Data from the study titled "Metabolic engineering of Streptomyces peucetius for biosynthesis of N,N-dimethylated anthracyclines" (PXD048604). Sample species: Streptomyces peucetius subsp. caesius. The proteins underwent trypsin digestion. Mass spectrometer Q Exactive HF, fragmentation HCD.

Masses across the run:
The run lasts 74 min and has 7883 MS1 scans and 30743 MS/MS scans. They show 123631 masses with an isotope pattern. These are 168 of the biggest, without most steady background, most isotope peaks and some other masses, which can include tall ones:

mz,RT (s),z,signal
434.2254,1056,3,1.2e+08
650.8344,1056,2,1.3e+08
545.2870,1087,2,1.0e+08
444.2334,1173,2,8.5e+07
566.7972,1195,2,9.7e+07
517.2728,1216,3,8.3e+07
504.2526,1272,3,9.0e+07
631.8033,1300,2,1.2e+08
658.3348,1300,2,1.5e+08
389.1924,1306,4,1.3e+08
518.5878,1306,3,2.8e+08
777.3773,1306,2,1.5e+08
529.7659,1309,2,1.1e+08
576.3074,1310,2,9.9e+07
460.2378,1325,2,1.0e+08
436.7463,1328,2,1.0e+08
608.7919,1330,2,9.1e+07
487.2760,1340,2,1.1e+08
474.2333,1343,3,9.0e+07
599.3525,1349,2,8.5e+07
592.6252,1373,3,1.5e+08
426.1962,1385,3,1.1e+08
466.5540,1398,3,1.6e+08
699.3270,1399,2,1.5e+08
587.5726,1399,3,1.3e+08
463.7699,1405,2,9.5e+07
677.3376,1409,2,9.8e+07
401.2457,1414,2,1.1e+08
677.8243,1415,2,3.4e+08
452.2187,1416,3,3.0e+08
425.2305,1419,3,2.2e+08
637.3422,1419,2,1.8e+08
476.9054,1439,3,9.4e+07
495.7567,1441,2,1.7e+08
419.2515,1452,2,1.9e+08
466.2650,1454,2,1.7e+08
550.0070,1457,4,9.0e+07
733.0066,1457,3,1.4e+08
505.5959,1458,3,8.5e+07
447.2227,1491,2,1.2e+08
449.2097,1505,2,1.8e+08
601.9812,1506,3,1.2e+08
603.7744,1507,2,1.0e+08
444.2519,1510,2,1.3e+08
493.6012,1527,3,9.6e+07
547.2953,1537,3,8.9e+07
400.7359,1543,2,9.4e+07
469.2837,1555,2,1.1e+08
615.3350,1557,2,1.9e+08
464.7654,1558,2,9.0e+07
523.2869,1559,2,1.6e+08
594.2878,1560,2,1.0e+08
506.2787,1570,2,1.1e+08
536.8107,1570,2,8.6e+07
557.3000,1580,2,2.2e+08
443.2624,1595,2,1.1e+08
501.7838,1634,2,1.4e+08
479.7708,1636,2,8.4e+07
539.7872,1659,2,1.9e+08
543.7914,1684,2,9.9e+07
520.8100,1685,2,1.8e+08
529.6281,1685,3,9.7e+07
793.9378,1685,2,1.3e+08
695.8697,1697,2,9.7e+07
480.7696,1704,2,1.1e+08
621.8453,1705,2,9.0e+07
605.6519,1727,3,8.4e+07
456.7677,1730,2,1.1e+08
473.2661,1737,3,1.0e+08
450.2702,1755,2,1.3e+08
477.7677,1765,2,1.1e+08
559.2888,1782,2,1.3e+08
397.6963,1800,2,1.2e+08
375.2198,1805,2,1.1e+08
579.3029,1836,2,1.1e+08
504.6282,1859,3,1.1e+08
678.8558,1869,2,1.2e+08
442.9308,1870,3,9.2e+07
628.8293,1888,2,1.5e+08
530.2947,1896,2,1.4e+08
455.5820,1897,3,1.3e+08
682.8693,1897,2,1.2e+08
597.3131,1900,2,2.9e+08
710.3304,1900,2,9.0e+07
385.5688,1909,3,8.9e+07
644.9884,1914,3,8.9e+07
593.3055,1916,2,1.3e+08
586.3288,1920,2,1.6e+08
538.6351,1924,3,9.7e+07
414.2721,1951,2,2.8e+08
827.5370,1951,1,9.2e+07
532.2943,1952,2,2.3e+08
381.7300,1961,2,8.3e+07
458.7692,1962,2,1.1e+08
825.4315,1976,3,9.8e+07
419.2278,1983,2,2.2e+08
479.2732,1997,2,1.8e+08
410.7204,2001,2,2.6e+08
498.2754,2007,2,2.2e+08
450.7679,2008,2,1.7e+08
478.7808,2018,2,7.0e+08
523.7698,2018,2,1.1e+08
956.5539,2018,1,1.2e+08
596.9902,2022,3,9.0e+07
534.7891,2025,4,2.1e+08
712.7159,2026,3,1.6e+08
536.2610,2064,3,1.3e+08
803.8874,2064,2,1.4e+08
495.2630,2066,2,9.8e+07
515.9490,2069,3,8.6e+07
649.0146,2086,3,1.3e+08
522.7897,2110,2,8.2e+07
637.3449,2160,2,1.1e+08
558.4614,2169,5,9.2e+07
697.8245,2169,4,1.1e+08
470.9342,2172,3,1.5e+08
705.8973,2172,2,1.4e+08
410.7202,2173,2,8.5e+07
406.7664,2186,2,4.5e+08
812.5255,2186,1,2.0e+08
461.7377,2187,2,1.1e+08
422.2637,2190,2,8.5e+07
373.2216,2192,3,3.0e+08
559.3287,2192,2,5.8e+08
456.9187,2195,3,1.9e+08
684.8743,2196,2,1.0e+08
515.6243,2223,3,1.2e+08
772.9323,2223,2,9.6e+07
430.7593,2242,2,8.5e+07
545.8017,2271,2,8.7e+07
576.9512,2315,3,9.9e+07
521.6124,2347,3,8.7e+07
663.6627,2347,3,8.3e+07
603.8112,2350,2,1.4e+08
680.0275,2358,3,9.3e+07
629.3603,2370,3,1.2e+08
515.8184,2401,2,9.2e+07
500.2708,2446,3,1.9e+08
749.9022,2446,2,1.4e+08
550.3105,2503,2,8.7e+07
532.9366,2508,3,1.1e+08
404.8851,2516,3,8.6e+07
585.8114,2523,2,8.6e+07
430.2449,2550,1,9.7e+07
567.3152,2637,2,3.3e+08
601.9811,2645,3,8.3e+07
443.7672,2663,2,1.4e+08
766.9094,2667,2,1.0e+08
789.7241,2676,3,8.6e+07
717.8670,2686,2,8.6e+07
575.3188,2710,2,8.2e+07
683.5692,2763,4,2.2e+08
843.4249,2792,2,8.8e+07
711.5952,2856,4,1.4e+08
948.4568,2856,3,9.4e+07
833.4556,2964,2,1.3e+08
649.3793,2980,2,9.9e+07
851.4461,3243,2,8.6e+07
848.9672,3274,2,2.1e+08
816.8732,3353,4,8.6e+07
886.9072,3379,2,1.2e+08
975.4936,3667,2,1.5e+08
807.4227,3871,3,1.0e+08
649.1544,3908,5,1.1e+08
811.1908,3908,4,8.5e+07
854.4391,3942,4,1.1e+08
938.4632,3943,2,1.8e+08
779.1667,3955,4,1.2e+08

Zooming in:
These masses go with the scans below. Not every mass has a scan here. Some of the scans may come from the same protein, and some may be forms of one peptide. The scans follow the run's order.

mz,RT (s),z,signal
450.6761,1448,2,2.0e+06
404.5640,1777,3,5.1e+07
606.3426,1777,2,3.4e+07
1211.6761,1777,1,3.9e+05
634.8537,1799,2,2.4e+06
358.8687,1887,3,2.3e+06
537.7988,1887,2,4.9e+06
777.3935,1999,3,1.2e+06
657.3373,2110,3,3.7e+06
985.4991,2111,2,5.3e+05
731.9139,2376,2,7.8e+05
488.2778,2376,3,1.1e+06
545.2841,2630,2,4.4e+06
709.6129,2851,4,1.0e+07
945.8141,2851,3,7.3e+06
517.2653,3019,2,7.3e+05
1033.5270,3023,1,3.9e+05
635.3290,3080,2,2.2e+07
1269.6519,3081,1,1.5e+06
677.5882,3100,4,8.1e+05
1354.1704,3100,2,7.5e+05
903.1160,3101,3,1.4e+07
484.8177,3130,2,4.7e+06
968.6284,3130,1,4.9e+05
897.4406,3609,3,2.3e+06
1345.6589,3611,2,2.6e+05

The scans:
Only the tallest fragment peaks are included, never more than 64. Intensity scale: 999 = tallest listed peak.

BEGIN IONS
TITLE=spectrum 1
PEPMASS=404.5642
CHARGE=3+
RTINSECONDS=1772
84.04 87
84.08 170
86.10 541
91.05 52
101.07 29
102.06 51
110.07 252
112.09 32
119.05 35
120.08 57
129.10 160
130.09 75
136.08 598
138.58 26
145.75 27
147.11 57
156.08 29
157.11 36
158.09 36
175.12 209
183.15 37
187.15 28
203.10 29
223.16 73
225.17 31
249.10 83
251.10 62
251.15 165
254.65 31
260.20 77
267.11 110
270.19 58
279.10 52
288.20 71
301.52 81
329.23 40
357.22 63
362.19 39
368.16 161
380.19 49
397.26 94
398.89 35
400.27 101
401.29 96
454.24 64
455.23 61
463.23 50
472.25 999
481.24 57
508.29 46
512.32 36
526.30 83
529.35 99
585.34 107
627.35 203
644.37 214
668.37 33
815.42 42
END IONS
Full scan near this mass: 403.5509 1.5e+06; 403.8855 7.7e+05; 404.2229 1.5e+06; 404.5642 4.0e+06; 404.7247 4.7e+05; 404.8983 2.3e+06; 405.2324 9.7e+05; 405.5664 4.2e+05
Suggested sequence: RISDLTEHLK
Confidence: 0.99
Protein: Small ribosomal subunit protein uS15 (rpsO, A0ABY6ICN3)
Peak assignments: {"472.25": "b4", "86.10": "imm. L/I", "110.07": "imm. H", "627.35": "y5", "84.08": "imm. K-NH3", "251.15": "internal-HL", "368.16": "internal-TEH", "129.10": "y1-H2O", "267.11": "internal-EH", "585.34": "b5", "397.26": "y3", "84.04": "imm. E-H2O", "249.10": "internal-EH-H2O", "526.30": "y4", "260.20": "y2", "130.09": "y1-NH3", "223.16": "internal-HL-CO", "454.24": "b4-H2O", "357.22": "b3", "455.23": "b4-NH3", "270.19": "b2", "481.24": "internal-LTEH", "147.11": "y1", "102.06": "imm. E", "380.19": "internal-EHL", "508.29": "y4-H2O", "815.42": "b7", "329.23": "a3", "668.37": "b6-H2O", "112.09": "imm. R-NH3", "254.65": "y4-H2O^2"}

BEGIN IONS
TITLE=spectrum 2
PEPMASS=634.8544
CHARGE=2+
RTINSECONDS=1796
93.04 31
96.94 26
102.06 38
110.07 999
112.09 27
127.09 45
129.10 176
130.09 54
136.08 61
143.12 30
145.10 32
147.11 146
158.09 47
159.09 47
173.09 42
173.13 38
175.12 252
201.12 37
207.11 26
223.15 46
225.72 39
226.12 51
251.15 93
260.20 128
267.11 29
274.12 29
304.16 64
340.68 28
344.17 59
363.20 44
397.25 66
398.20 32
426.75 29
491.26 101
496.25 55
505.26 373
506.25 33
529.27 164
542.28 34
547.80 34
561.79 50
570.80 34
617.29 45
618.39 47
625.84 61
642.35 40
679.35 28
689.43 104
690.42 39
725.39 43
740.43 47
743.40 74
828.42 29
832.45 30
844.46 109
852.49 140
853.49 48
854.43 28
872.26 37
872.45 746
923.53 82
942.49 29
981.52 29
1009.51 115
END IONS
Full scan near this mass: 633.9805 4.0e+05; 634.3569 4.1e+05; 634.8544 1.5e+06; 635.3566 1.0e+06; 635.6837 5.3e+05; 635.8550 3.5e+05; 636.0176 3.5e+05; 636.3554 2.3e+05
Relative to scan 1, this peptide measures about 57.02 Da heavier. The peaks in common include that scan's y1, y2 and y3. Shifted by that mass: scan 1's b4 to 529.27, b5 to 642.35, b7 to 872.45.
Suggested sequence: (+57.02)-RISDLTEHLK
Confidence: 0.55
Protein: Small ribosomal subunit protein uS15 (rpsO, A0ABY6ICN3), if the peptide is right
Peak assignments: {"110.07": "imm. H", "872.45": "b7", "505.26": "b8^2", "129.10": "y1-H2O", "529.27": "b4", "147.11": "y1", "260.20": "y2", "1009.51": "b8", "844.46": "a7", "251.15": "internal-HL", "743.40": "b6", "397.25": "y3", "625.84": "precursor-H2O^2", "496.25": "b8-H2O^2", "130.09": "y1-NH3", "561.79": "b9^2", "740.43": "y6", "223.15": "internal-HL-CO", "363.20": "b6-H2O^2", "725.39": "b6-H2O", "642.35": "b5", "173.13": "internal-IS-CO", "102.06": "imm. E", "201.12": "internal-IS", "981.52": "a8", "267.11": "internal-EH", "942.49": "y8", "854.43": "b7-H2O", "112.09": "imm. R-NH3"}

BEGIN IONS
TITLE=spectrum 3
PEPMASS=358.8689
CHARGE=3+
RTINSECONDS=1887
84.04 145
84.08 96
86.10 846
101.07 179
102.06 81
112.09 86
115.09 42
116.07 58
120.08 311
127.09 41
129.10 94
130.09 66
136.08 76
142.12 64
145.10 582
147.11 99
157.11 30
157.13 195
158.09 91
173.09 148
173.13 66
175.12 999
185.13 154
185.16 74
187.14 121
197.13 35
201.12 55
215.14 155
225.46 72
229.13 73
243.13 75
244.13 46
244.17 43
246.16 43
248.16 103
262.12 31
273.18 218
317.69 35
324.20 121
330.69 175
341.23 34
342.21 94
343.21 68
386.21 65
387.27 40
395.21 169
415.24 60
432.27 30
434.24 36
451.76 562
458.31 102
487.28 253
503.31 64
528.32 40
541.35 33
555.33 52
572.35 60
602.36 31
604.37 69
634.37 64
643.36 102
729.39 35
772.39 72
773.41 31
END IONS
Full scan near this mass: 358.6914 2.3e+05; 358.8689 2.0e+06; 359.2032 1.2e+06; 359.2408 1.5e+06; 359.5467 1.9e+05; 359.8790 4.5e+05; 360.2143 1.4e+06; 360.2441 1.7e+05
Suggested sequence: TALEDLTRR
Confidence: 0.99
Protein: SIMPL domain-containing protein (OGH68_08700, A0ABY6I3J2)
Peak assignments: {"175.12": "y1", "86.10": "imm. L/I", "145.10": "a2", "451.76": "y7^2", "487.28": "y8^2", "273.18": "y4^2", "157.13": "internal-AL-CO", "330.69": "y5^2", "395.21": "y6^2", "215.14": "internal-LT", "185.13": "internal-AL", "173.09": "b2", "84.04": "imm. E-H2O", "187.14": "internal-LT-CO", "643.36": "y5-NH3", "158.09": "y1-NH3", "112.09": "imm. R-NH3", "102.06": "imm. E", "243.13": "internal-LE", "772.39": "y6-NH3", "386.21": "y6-H2O^2", "415.24": "y3-NH3", "528.32": "y4-NH3", "197.13": "internal-LT-H2O", "432.27": "y3", "157.11": "y1-H2O"}

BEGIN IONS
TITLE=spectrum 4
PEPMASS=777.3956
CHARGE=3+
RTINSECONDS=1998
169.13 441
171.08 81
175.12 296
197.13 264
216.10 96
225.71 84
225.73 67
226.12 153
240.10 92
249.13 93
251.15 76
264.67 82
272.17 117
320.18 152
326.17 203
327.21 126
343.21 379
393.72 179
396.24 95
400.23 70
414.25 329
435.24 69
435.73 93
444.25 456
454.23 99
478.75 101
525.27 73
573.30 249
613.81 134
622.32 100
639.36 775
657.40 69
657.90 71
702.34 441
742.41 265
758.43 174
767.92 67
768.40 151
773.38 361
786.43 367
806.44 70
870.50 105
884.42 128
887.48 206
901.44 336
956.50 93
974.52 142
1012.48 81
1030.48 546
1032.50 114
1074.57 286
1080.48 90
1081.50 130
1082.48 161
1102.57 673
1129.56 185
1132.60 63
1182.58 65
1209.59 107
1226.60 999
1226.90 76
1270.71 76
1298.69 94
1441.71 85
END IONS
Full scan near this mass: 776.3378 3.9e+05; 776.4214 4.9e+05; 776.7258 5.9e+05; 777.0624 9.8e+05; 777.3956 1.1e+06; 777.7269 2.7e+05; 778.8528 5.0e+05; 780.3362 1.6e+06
Suggested sequence: unidentified

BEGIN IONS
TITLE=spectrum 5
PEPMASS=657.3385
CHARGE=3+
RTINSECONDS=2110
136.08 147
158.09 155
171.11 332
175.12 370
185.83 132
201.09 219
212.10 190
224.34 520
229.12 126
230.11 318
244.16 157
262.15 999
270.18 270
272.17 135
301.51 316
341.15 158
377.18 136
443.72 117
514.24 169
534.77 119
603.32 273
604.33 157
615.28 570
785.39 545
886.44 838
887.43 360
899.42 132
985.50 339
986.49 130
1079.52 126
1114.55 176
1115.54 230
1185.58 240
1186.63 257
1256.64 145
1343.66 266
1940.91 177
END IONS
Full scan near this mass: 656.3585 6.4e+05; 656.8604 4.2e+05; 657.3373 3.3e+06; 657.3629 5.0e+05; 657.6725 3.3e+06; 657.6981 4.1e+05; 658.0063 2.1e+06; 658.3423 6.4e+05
Suggested sequence: LGVQTQSAAEVTGITHDSR
Confidence: 0.99
Peak assignments: {"262.15": "y2", "886.44": "y8", "615.28": "y5", "785.39": "y7", "175.12": "y1", "985.50": "b10", "171.11": "b2", "230.11": "internal-QT", "270.18": "b3", "1343.66": "y13", "1185.58": "y11", "201.09": "internal-AE", "212.10": "internal-QT-H2O", "1114.55": "y10", "514.24": "y4", "158.09": "y1-NH3", "377.18": "y3", "229.12": "internal-EV"}

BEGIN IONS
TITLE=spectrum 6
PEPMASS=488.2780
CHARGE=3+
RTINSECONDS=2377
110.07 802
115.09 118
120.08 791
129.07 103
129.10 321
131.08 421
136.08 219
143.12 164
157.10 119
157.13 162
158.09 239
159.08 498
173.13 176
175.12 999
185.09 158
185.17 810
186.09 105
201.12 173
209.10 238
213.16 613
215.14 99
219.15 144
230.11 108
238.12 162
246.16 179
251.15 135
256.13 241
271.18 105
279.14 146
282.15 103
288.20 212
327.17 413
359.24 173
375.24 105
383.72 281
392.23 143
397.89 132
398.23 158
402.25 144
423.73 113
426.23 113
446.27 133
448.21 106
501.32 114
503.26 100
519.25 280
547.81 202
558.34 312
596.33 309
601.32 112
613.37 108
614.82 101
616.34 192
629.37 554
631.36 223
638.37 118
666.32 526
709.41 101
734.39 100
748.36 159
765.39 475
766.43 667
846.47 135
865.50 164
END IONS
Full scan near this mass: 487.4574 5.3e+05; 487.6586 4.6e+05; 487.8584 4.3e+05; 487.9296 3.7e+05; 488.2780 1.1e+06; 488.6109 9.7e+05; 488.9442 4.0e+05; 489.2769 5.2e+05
Suggested sequence: SALPSAAVHAAAQLR
Confidence: 0.98
Peak assignments: {"175.12": "y1", "110.07": "imm. H", "766.43": "y7", "629.37": "y6", "159.08": "b2", "131.08": "a2", "327.17": "internal-PSAA", "558.34": "y5", "596.33": "y12^2", "383.72": "y7^2", "256.13": "internal-PSA", "158.09": "y1-NH3", "288.20": "y2", "547.81": "y11^2", "865.50": "y8", "238.12": "internal-PSA-H2O", "398.23": "y12^3 iso1", "397.89": "y12^3", "426.23": "internal-PSAAV", "230.11": "internal-SAA", "271.18": "y2-NH3"}
Further peaks fit a co-eluting peptide: IVFNTGSGAGQTVFHAHAHVLGGR, 5+, precursor 487.46. Ions: b2 213.16, y4 402.25, y5 501.32, y7 709.41, y8 846.47

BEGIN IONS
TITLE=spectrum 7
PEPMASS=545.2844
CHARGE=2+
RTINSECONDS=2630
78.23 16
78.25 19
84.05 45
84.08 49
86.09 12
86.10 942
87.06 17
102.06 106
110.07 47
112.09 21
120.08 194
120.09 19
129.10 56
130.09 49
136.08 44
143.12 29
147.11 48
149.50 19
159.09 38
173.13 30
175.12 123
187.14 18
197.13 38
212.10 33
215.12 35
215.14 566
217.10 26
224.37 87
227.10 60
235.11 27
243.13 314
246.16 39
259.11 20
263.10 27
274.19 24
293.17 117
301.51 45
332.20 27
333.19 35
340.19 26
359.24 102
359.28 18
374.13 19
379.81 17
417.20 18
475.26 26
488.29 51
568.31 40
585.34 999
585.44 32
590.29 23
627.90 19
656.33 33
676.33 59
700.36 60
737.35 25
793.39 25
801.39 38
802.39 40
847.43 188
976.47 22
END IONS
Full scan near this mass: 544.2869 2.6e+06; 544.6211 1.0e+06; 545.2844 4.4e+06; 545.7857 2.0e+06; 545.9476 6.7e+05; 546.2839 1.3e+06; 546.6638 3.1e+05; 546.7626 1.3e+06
Suggested sequence: LEFDPEIAR
Confidence: 0.85
Could also be: IEFDPEIAR - 0.15
Protein: SIMPL domain-containing protein (OGH68_08700, A0ABY6I3J2)
Peak assignments for the leading candidate: {"585.34": "y5", "86.10": "imm. L/I", "215.14": "a2", "243.13": "b2", "120.08": "imm. F", "847.43": "y7", "175.12": "y1", "293.17": "y5^2", "102.06": "imm. E", "359.24": "y3", "227.10": "internal-PE", "700.36": "y6", "488.29": "y4", "84.05": "imm. E-H2O", "568.31": "y5-NH3", "246.16": "y2", "235.11": "internal-FD-CO", "263.10": "internal-FD", "340.19": "internal-PEI", "976.47": "y8", "112.09": "imm. R-NH3"}

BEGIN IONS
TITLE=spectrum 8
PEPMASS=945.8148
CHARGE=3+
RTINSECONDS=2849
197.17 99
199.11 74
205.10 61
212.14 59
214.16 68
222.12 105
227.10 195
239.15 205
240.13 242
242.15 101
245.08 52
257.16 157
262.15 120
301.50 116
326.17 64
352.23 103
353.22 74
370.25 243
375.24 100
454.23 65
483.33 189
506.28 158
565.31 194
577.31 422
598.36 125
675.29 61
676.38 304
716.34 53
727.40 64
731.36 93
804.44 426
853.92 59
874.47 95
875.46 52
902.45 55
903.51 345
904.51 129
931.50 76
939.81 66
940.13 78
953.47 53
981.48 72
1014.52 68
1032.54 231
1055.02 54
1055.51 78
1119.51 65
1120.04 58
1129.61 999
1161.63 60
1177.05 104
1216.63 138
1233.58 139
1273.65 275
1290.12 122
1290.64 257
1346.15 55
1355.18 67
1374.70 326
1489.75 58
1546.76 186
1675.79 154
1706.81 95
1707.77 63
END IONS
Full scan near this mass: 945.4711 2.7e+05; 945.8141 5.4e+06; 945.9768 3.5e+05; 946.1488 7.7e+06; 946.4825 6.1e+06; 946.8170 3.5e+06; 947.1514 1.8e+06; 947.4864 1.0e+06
Suggested sequence: KQIIDEFGTKEGDTGSPEVQVAMLSR
Confidence: 0.99
Protein: Small ribosomal subunit protein uS15 (rpsO, A0ABY6ICN3)
Peak assignments: {"1129.61": "y10", "804.44": "y7", "577.31": "y5", "903.51": "y8", "1374.70": "y13", "676.38": "y6", "1273.65": "y12", "370.25": "b3", "240.13": "b2-NH3", "1032.54": "b9", "239.15": "b2-H2O", "227.10": "internal-PE", "565.31": "y10^2", "483.33": "b4", "1546.76": "y15", "506.28": "y4", "257.16": "b2", "1675.79": "y16", "1233.58": "y23^2", "1216.63": "y11", "598.36": "b5", "1290.12": "y24^2", "262.15": "y2", "1177.05": "y22^2", "352.23": "b3-H2O", "242.15": "internal-QI", "375.24": "y3", "874.47": "b7", "1706.81": "b16", "731.36": "b13^2", "940.13": "precursor-NH3^3", "1055.51": "y20^2 iso1", "931.50": "b8", "353.22": "b3-NH3", "199.11": "internal-PE-CO", "981.48": "y19^2", "214.16": "internal-QI-CO", "1014.52": "b9-H2O", "939.81": "precursor-H2O^3", "454.23": "internal-PEVQ", "727.40": "b6", "326.17": "internal-PEV", "205.10": "internal-FG", "853.92": "b16^2", "1489.75": "y14", "902.45": "b17^2", "1055.02": "y20^2", "245.08": "internal-DE"}

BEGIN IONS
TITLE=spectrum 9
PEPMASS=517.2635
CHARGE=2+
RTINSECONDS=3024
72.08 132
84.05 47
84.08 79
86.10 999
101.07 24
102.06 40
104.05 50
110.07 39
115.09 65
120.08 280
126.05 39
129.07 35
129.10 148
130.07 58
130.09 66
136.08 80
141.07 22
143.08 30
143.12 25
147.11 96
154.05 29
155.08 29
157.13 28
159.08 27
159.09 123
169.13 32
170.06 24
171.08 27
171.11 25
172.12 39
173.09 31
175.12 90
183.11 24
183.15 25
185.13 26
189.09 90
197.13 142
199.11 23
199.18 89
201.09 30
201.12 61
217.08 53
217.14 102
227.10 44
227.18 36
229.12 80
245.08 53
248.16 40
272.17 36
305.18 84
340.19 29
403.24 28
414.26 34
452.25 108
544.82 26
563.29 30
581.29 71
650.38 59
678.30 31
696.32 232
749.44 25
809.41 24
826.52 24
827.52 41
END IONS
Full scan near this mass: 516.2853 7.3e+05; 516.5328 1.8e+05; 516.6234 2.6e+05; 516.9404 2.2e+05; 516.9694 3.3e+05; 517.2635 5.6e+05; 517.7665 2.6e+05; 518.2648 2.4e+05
Suggested sequence: (-17.03)-QIIDEFGTK
Confidence: 0.99
Protein: Small ribosomal subunit protein uS15 (rpsO, A0ABY6ICN3)
Peak assignments: {"86.10": "imm. L/I", "120.08": "imm. F", "696.32": "y6", "129.10": "y1-H2O", "197.13": "a2", "452.25": "y4", "147.11": "y1", "199.18": "internal-II-CO", "305.18": "y3", "229.12": "internal-ID", "84.08": "imm. K-NH3", "581.29": "y5", "130.09": "y1-NH3", "201.12": "internal-ID-CO", "217.08": "internal-DE-CO", "245.08": "internal-DE", "84.05": "a1", "248.16": "y2", "102.06": "imm. E", "227.18": "internal-II", "563.29": "y5-H2O", "159.08": "internal-GT", "809.41": "y7", "101.07": "imm. Q", "141.07": "internal-GT-H2O"}

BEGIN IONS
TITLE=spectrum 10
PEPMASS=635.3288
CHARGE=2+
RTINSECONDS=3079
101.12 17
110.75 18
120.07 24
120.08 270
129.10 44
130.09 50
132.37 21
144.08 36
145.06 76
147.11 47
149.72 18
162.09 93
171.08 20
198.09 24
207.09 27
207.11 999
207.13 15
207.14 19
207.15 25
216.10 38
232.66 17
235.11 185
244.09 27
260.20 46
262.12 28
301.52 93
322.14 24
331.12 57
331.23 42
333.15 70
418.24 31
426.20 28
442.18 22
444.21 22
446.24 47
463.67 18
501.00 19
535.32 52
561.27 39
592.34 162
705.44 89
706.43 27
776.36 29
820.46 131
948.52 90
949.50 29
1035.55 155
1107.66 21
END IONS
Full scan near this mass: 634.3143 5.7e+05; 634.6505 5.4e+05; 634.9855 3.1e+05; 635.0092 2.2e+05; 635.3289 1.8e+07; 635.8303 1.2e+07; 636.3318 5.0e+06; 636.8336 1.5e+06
Suggested sequence: SFSGADLGGFAIK
Confidence: 0.99
Peak assignments: {"207.11": "a2", "120.08": "imm. F", "235.11": "b2", "592.34": "y6", "1035.55": "y11", "820.46": "y8", "948.52": "y10", "145.06": "internal-SG", "333.15": "internal-GGFA", "331.12": "internal-SGAD", "535.32": "y5", "130.09": "y1-NH3", "147.11": "y1", "260.20": "y2", "129.10": "y1-H2O", "331.23": "y3", "216.10": "internal-SGA", "262.12": "internal-GGF", "244.09": "internal-GAD", "322.14": "b3", "198.09": "internal-SGA-H2O"}

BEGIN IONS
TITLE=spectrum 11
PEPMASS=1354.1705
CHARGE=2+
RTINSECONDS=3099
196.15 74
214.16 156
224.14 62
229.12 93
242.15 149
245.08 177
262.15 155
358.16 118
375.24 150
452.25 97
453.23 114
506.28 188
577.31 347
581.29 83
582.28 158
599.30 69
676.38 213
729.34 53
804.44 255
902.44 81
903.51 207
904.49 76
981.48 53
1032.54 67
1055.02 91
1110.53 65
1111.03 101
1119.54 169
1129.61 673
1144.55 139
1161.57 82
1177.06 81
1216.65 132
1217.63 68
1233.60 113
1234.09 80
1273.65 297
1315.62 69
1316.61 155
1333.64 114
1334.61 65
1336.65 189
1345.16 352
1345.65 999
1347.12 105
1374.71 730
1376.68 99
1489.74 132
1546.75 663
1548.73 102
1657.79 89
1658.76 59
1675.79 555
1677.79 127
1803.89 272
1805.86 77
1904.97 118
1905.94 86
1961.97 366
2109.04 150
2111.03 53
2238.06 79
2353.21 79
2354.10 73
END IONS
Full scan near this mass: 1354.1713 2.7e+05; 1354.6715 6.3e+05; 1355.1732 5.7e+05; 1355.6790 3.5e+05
Relative to scan 8, this peptide measures about 128.10 Da lighter. Shared peaks include that scan's y12, y13, y14, y15, y19^2, y20^2, y22^2 and y23^2. Shifted by that mass: scan 8's b3 to 242.15 (b2 here), b6 to 599.30 (b5 here).
Suggested sequence: QIIDEFGTKEGDTGSPEVQVAMLSR
Confidence: 0.99
Protein: Small ribosomal subunit protein uS15 (rpsO, A0ABY6ICN3)
Peak assignments: {"1345.65": "precursor-NH3^2", "1374.71": "y13", "1129.61": "y10", "1546.75": "y15", "1675.79": "b16", "1961.97": "y19", "1345.16": "precursor-H2O^2", "577.31": "y5", "1273.65": "y12", "1803.89": "y17", "804.44": "y7", "676.38": "y6", "903.51": "y8", "506.28": "y4", "245.08": "internal-DE", "1119.54": "y21^2", "582.28": "b5-NH3", "214.16": "a2", "262.15": "y2", "1316.61": "b12-NH3", "375.24": "y3", "2109.04": "y20", "242.15": "b2", "1144.55": "b10-NH3", "1489.74": "y14", "1216.65": "y11", "358.16": "internal-IDE", "1904.97": "y18", "453.23": "b4-NH3", "1333.64": "b12", "1233.60": "y23^2", "1111.03": "y21-NH3^2", "452.25": "b4-H2O", "229.12": "internal-ID", "1055.02": "y20^2", "1657.79": "b16-H2O", "581.29": "b5-H2O", "1161.57": "b10", "902.44": "y17^2", "1177.06": "y22^2", "2238.06": "y21", "1315.62": "b12-H2O", "599.30": "b5", "1032.54": "b9", "1110.53": "y21-H2O^2", "224.14": "b2-H2O", "1658.76": "b16-NH3", "729.34": "b6-NH3", "981.48": "y19^2"}

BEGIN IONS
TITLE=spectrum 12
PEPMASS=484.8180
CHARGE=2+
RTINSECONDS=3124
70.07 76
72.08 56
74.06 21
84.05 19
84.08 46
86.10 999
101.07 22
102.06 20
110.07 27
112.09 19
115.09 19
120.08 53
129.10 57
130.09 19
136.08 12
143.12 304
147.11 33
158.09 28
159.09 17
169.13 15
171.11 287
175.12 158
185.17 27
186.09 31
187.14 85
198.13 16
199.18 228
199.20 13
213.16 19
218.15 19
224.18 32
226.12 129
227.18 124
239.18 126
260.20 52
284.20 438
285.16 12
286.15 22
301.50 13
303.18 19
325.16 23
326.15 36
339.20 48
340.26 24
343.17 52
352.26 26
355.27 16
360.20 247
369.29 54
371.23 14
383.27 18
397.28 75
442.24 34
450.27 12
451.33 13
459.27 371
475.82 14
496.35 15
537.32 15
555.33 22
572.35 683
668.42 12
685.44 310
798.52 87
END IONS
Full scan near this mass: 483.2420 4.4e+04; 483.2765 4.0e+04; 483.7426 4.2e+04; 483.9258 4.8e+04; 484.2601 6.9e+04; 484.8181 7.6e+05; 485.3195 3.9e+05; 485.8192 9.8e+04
Suggested sequence: GLLILVGQR
Confidence: 0.99
Protein: Small ribosomal subunit protein uS15 (rpsO, A0ABY6ICN3)
Peak assignments: {"86.10": "imm. L/I", "572.35": "y5", "284.20": "b3", "459.27": "y4", "685.44": "y6", "143.12": "a2", "171.11": "b2", "360.20": "y3", "199.18": "internal-LL-CO", "175.12": "y1", "227.18": "internal-LL", "798.52": "y7", "397.28": "b4", "72.08": "imm. V", "369.29": "a4", "343.17": "y3-NH3", "442.24": "y4-NH3", "186.09": "internal-GQ", "158.09": "y1-NH3", "185.17": "internal-LV-CO", "340.26": "internal-LLI", "101.07": "imm. Q", "286.15": "y2-NH3", "555.33": "y5-NH3", "84.05": "imm. Q-NH3", "303.18": "y2", "213.16": "internal-LV", "112.09": "imm. R-NH3", "383.27": "internal-ILVG", "475.82": "precursor-H2O^2", "285.16": "y2-H2O"}

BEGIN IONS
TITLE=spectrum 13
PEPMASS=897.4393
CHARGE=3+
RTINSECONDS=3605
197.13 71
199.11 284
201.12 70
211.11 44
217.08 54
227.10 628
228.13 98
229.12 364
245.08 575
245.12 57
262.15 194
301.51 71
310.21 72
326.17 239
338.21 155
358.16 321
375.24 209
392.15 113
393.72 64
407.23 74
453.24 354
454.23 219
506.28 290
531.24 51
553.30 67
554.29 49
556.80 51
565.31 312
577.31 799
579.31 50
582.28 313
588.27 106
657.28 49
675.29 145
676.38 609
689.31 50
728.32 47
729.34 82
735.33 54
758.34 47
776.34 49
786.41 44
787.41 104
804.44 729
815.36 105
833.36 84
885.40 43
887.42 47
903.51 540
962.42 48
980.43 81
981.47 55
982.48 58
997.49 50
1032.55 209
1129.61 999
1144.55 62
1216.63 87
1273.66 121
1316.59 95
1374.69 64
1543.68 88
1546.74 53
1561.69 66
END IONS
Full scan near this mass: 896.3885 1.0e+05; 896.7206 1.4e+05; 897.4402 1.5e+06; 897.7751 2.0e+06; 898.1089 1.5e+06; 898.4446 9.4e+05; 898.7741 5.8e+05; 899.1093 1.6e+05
Against scan 11, the neutral mass is about 17.03 Da lighter. Shared peaks include that scan's y7, y8, y10, y11, y12, y13, y15 and y19^2. Shifted by that mass: scan 11's b5 to 582.28, b10 to 1144.55, b12 to 1316.59.
Suggested sequence: (-17.03)-QIIDEFGTKEGDTGSPEVQVAMLSR
Confidence: 0.99
Protein: Small ribosomal subunit protein uS15 (rpsO, A0ABY6ICN3)
Peak assignments: {"1129.61": "y10", "577.31": "y5", "804.44": "y7", "227.10": "internal-PE", "676.38": "y6", "245.08": "internal-DE", "903.51": "y8", "229.12": "internal-ID", "453.24": "b4", "358.16": "internal-IDE", "582.28": "b5", "565.31": "y10^2", "506.28": "y4", "199.11": "internal-PE-CO", "326.17": "internal-PEV", "1032.55": "y9", "375.24": "y3", "262.15": "y2", "338.21": "b3", "1273.66": "y12", "392.15": "internal-DEF", "787.41": "y7-NH3", "228.13": "internal-VQ", "1316.59": "b12", "1543.68": "b15-H2O", "1216.63": "y11", "729.34": "b6", "310.21": "a3", "197.13": "a2", "201.12": "internal-LS", "553.30": "internal-PEVQV", "1561.69": "b15", "393.72": "y7-H2O^2", "1374.69": "y13", "1144.55": "b10", "245.12": "y2-NH3", "981.47": "y19^2", "217.08": "internal-DT", "1546.74": "y15", "556.80": "y10-NH3^2", "997.49": "b9-H2O", "554.29": "a5", "887.42": "b8", "885.40": "b17-H2O^2"}

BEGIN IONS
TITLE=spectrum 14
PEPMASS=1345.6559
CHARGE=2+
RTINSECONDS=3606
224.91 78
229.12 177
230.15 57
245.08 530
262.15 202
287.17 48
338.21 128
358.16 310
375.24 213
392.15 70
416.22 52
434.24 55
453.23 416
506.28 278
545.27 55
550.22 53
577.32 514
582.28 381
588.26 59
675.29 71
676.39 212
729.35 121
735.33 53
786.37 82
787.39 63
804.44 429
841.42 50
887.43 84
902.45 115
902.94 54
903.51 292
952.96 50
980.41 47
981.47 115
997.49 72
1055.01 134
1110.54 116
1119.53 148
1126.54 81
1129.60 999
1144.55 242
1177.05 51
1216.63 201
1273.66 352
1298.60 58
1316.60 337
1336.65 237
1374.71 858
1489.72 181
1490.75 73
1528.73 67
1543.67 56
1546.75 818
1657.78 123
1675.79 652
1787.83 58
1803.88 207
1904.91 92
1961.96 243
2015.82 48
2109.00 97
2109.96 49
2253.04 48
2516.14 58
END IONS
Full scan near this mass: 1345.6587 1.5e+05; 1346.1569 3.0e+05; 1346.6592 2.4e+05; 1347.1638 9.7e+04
The same neutral mass as scan 13, in a different charge state and at about the same time. Shared peaks include scan 13's y7, y8, y10, y11, y12, y13, y15 and y19^2.
Suggested sequence: (-17.03)-QIIDEFGTKEGDTGSPEVQVAMLSR
Confidence: 0.99
Protein: Small ribosomal subunit protein uS15 (rpsO, A0ABY6ICN3)
Peak assignments: {"1129.60": "y10", "1374.71": "y13", "1546.75": "y15", "1675.79": "y16", "245.08": "internal-DE", "577.32": "y5", "804.44": "y7", "453.23": "b4", "582.28": "b5", "1273.66": "y12", "1316.60": "b12", "358.16": "internal-IDE", "903.51": "y8", "506.28": "y4", "1961.96": "y19", "1144.55": "b10", "1336.65": "precursor-H2O^2", "375.24": "y3", "676.39": "y6", "1803.88": "y17", "262.15": "y2", "1216.63": "y11", "1489.72": "y14", "229.12": "internal-ID", "1119.53": "y21^2", "1055.01": "y20^2", "338.21": "b3", "1657.78": "y16-H2O", "729.35": "b6", "1110.54": "y21-H2O^2", "981.47": "y19^2", "902.45": "y17^2", "2109.00": "y20", "1904.91": "y18", "887.43": "b8", "786.37": "b7", "1126.54": "b10-H2O", "997.49": "b9-H2O", "392.15": "internal-DEF", "1528.73": "y15-H2O", "2516.14": "b24", "1298.60": "b12-H2O", "1787.83": "b17", "230.15": "internal-TK", "1543.67": "b15-H2O", "434.24": "internal-FGTK", "1177.05": "y22^2", "952.96": "y18^2", "287.17": "internal-GTK"}

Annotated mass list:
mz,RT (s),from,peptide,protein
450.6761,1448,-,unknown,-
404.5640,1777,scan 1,RISDLTEHLK,rpsO
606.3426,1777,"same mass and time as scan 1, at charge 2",RISDLTEHLK,rpsO
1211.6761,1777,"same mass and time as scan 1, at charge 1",RISDLTEHLK,rpsO
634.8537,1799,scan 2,(+57.02)-RISDLTEHLK (uncertain),"rpsO, if the peptide is right"
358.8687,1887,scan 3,TALEDLTRR,SIMPL domain-containing protein (A0ABY6I3J2)
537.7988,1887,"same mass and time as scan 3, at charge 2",TALEDLTRR,SIMPL domain-containing protein (A0ABY6I3J2)
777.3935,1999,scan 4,unknown,-
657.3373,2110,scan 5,LGVQTQSAAEVTGITHDSR,-
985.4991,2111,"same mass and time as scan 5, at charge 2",LGVQTQSAAEVTGITHDSR,-
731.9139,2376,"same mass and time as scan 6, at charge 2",SALPSAAVHAAAQLR,-
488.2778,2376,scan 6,SALPSAAVHAAAQLR,-
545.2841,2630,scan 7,LEFDPEIAR,SIMPL domain-containing protein (A0ABY6I3J2)
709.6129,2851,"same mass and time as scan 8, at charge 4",KQIIDEFGTKEGDTGSPEVQVAMLSR,rpsO
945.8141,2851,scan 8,KQIIDEFGTKEGDTGSPEVQVAMLSR,rpsO
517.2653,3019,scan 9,(-17.03)-QIIDEFGTK,rpsO
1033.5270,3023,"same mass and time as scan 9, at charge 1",(-17.03)-QIIDEFGTK,rpsO
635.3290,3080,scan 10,SFSGADLGGFAIK,-
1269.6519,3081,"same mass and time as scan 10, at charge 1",SFSGADLGGFAIK,-
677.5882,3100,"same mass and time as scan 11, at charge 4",QIIDEFGTKEGDTGSPEVQVAMLSR,rpsO
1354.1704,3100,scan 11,QIIDEFGTKEGDTGSPEVQVAMLSR,rpsO
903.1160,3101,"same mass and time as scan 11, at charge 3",QIIDEFGTKEGDTGSPEVQVAMLSR,rpsO
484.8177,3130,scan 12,GLLILVGQR,rpsO
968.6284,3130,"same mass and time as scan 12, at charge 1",GLLILVGQR,rpsO
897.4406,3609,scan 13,(-17.03)-QIIDEFGTKEGDTGSPEVQVAMLSR,rpsO
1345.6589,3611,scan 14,(-17.03)-QIIDEFGTKEGDTGSPEVQVAMLSR,rpsO

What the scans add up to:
- Scans 1, 8, 9, 11, 12, 13 and 14: 5 peptides of Small ribosomal subunit protein uS15 (rpsO, A0ABY6ICN3). These scans cover residues 9-44 and 55-63 of its 95 residues. Scan 2 may belong here too.
- Scans 3 and 7: 2 peptides of SIMPL domain-containing protein (OGH68_08700, A0ABY6I3J2). These scans cover residues 33-41 and 55-63 of its 240 residues.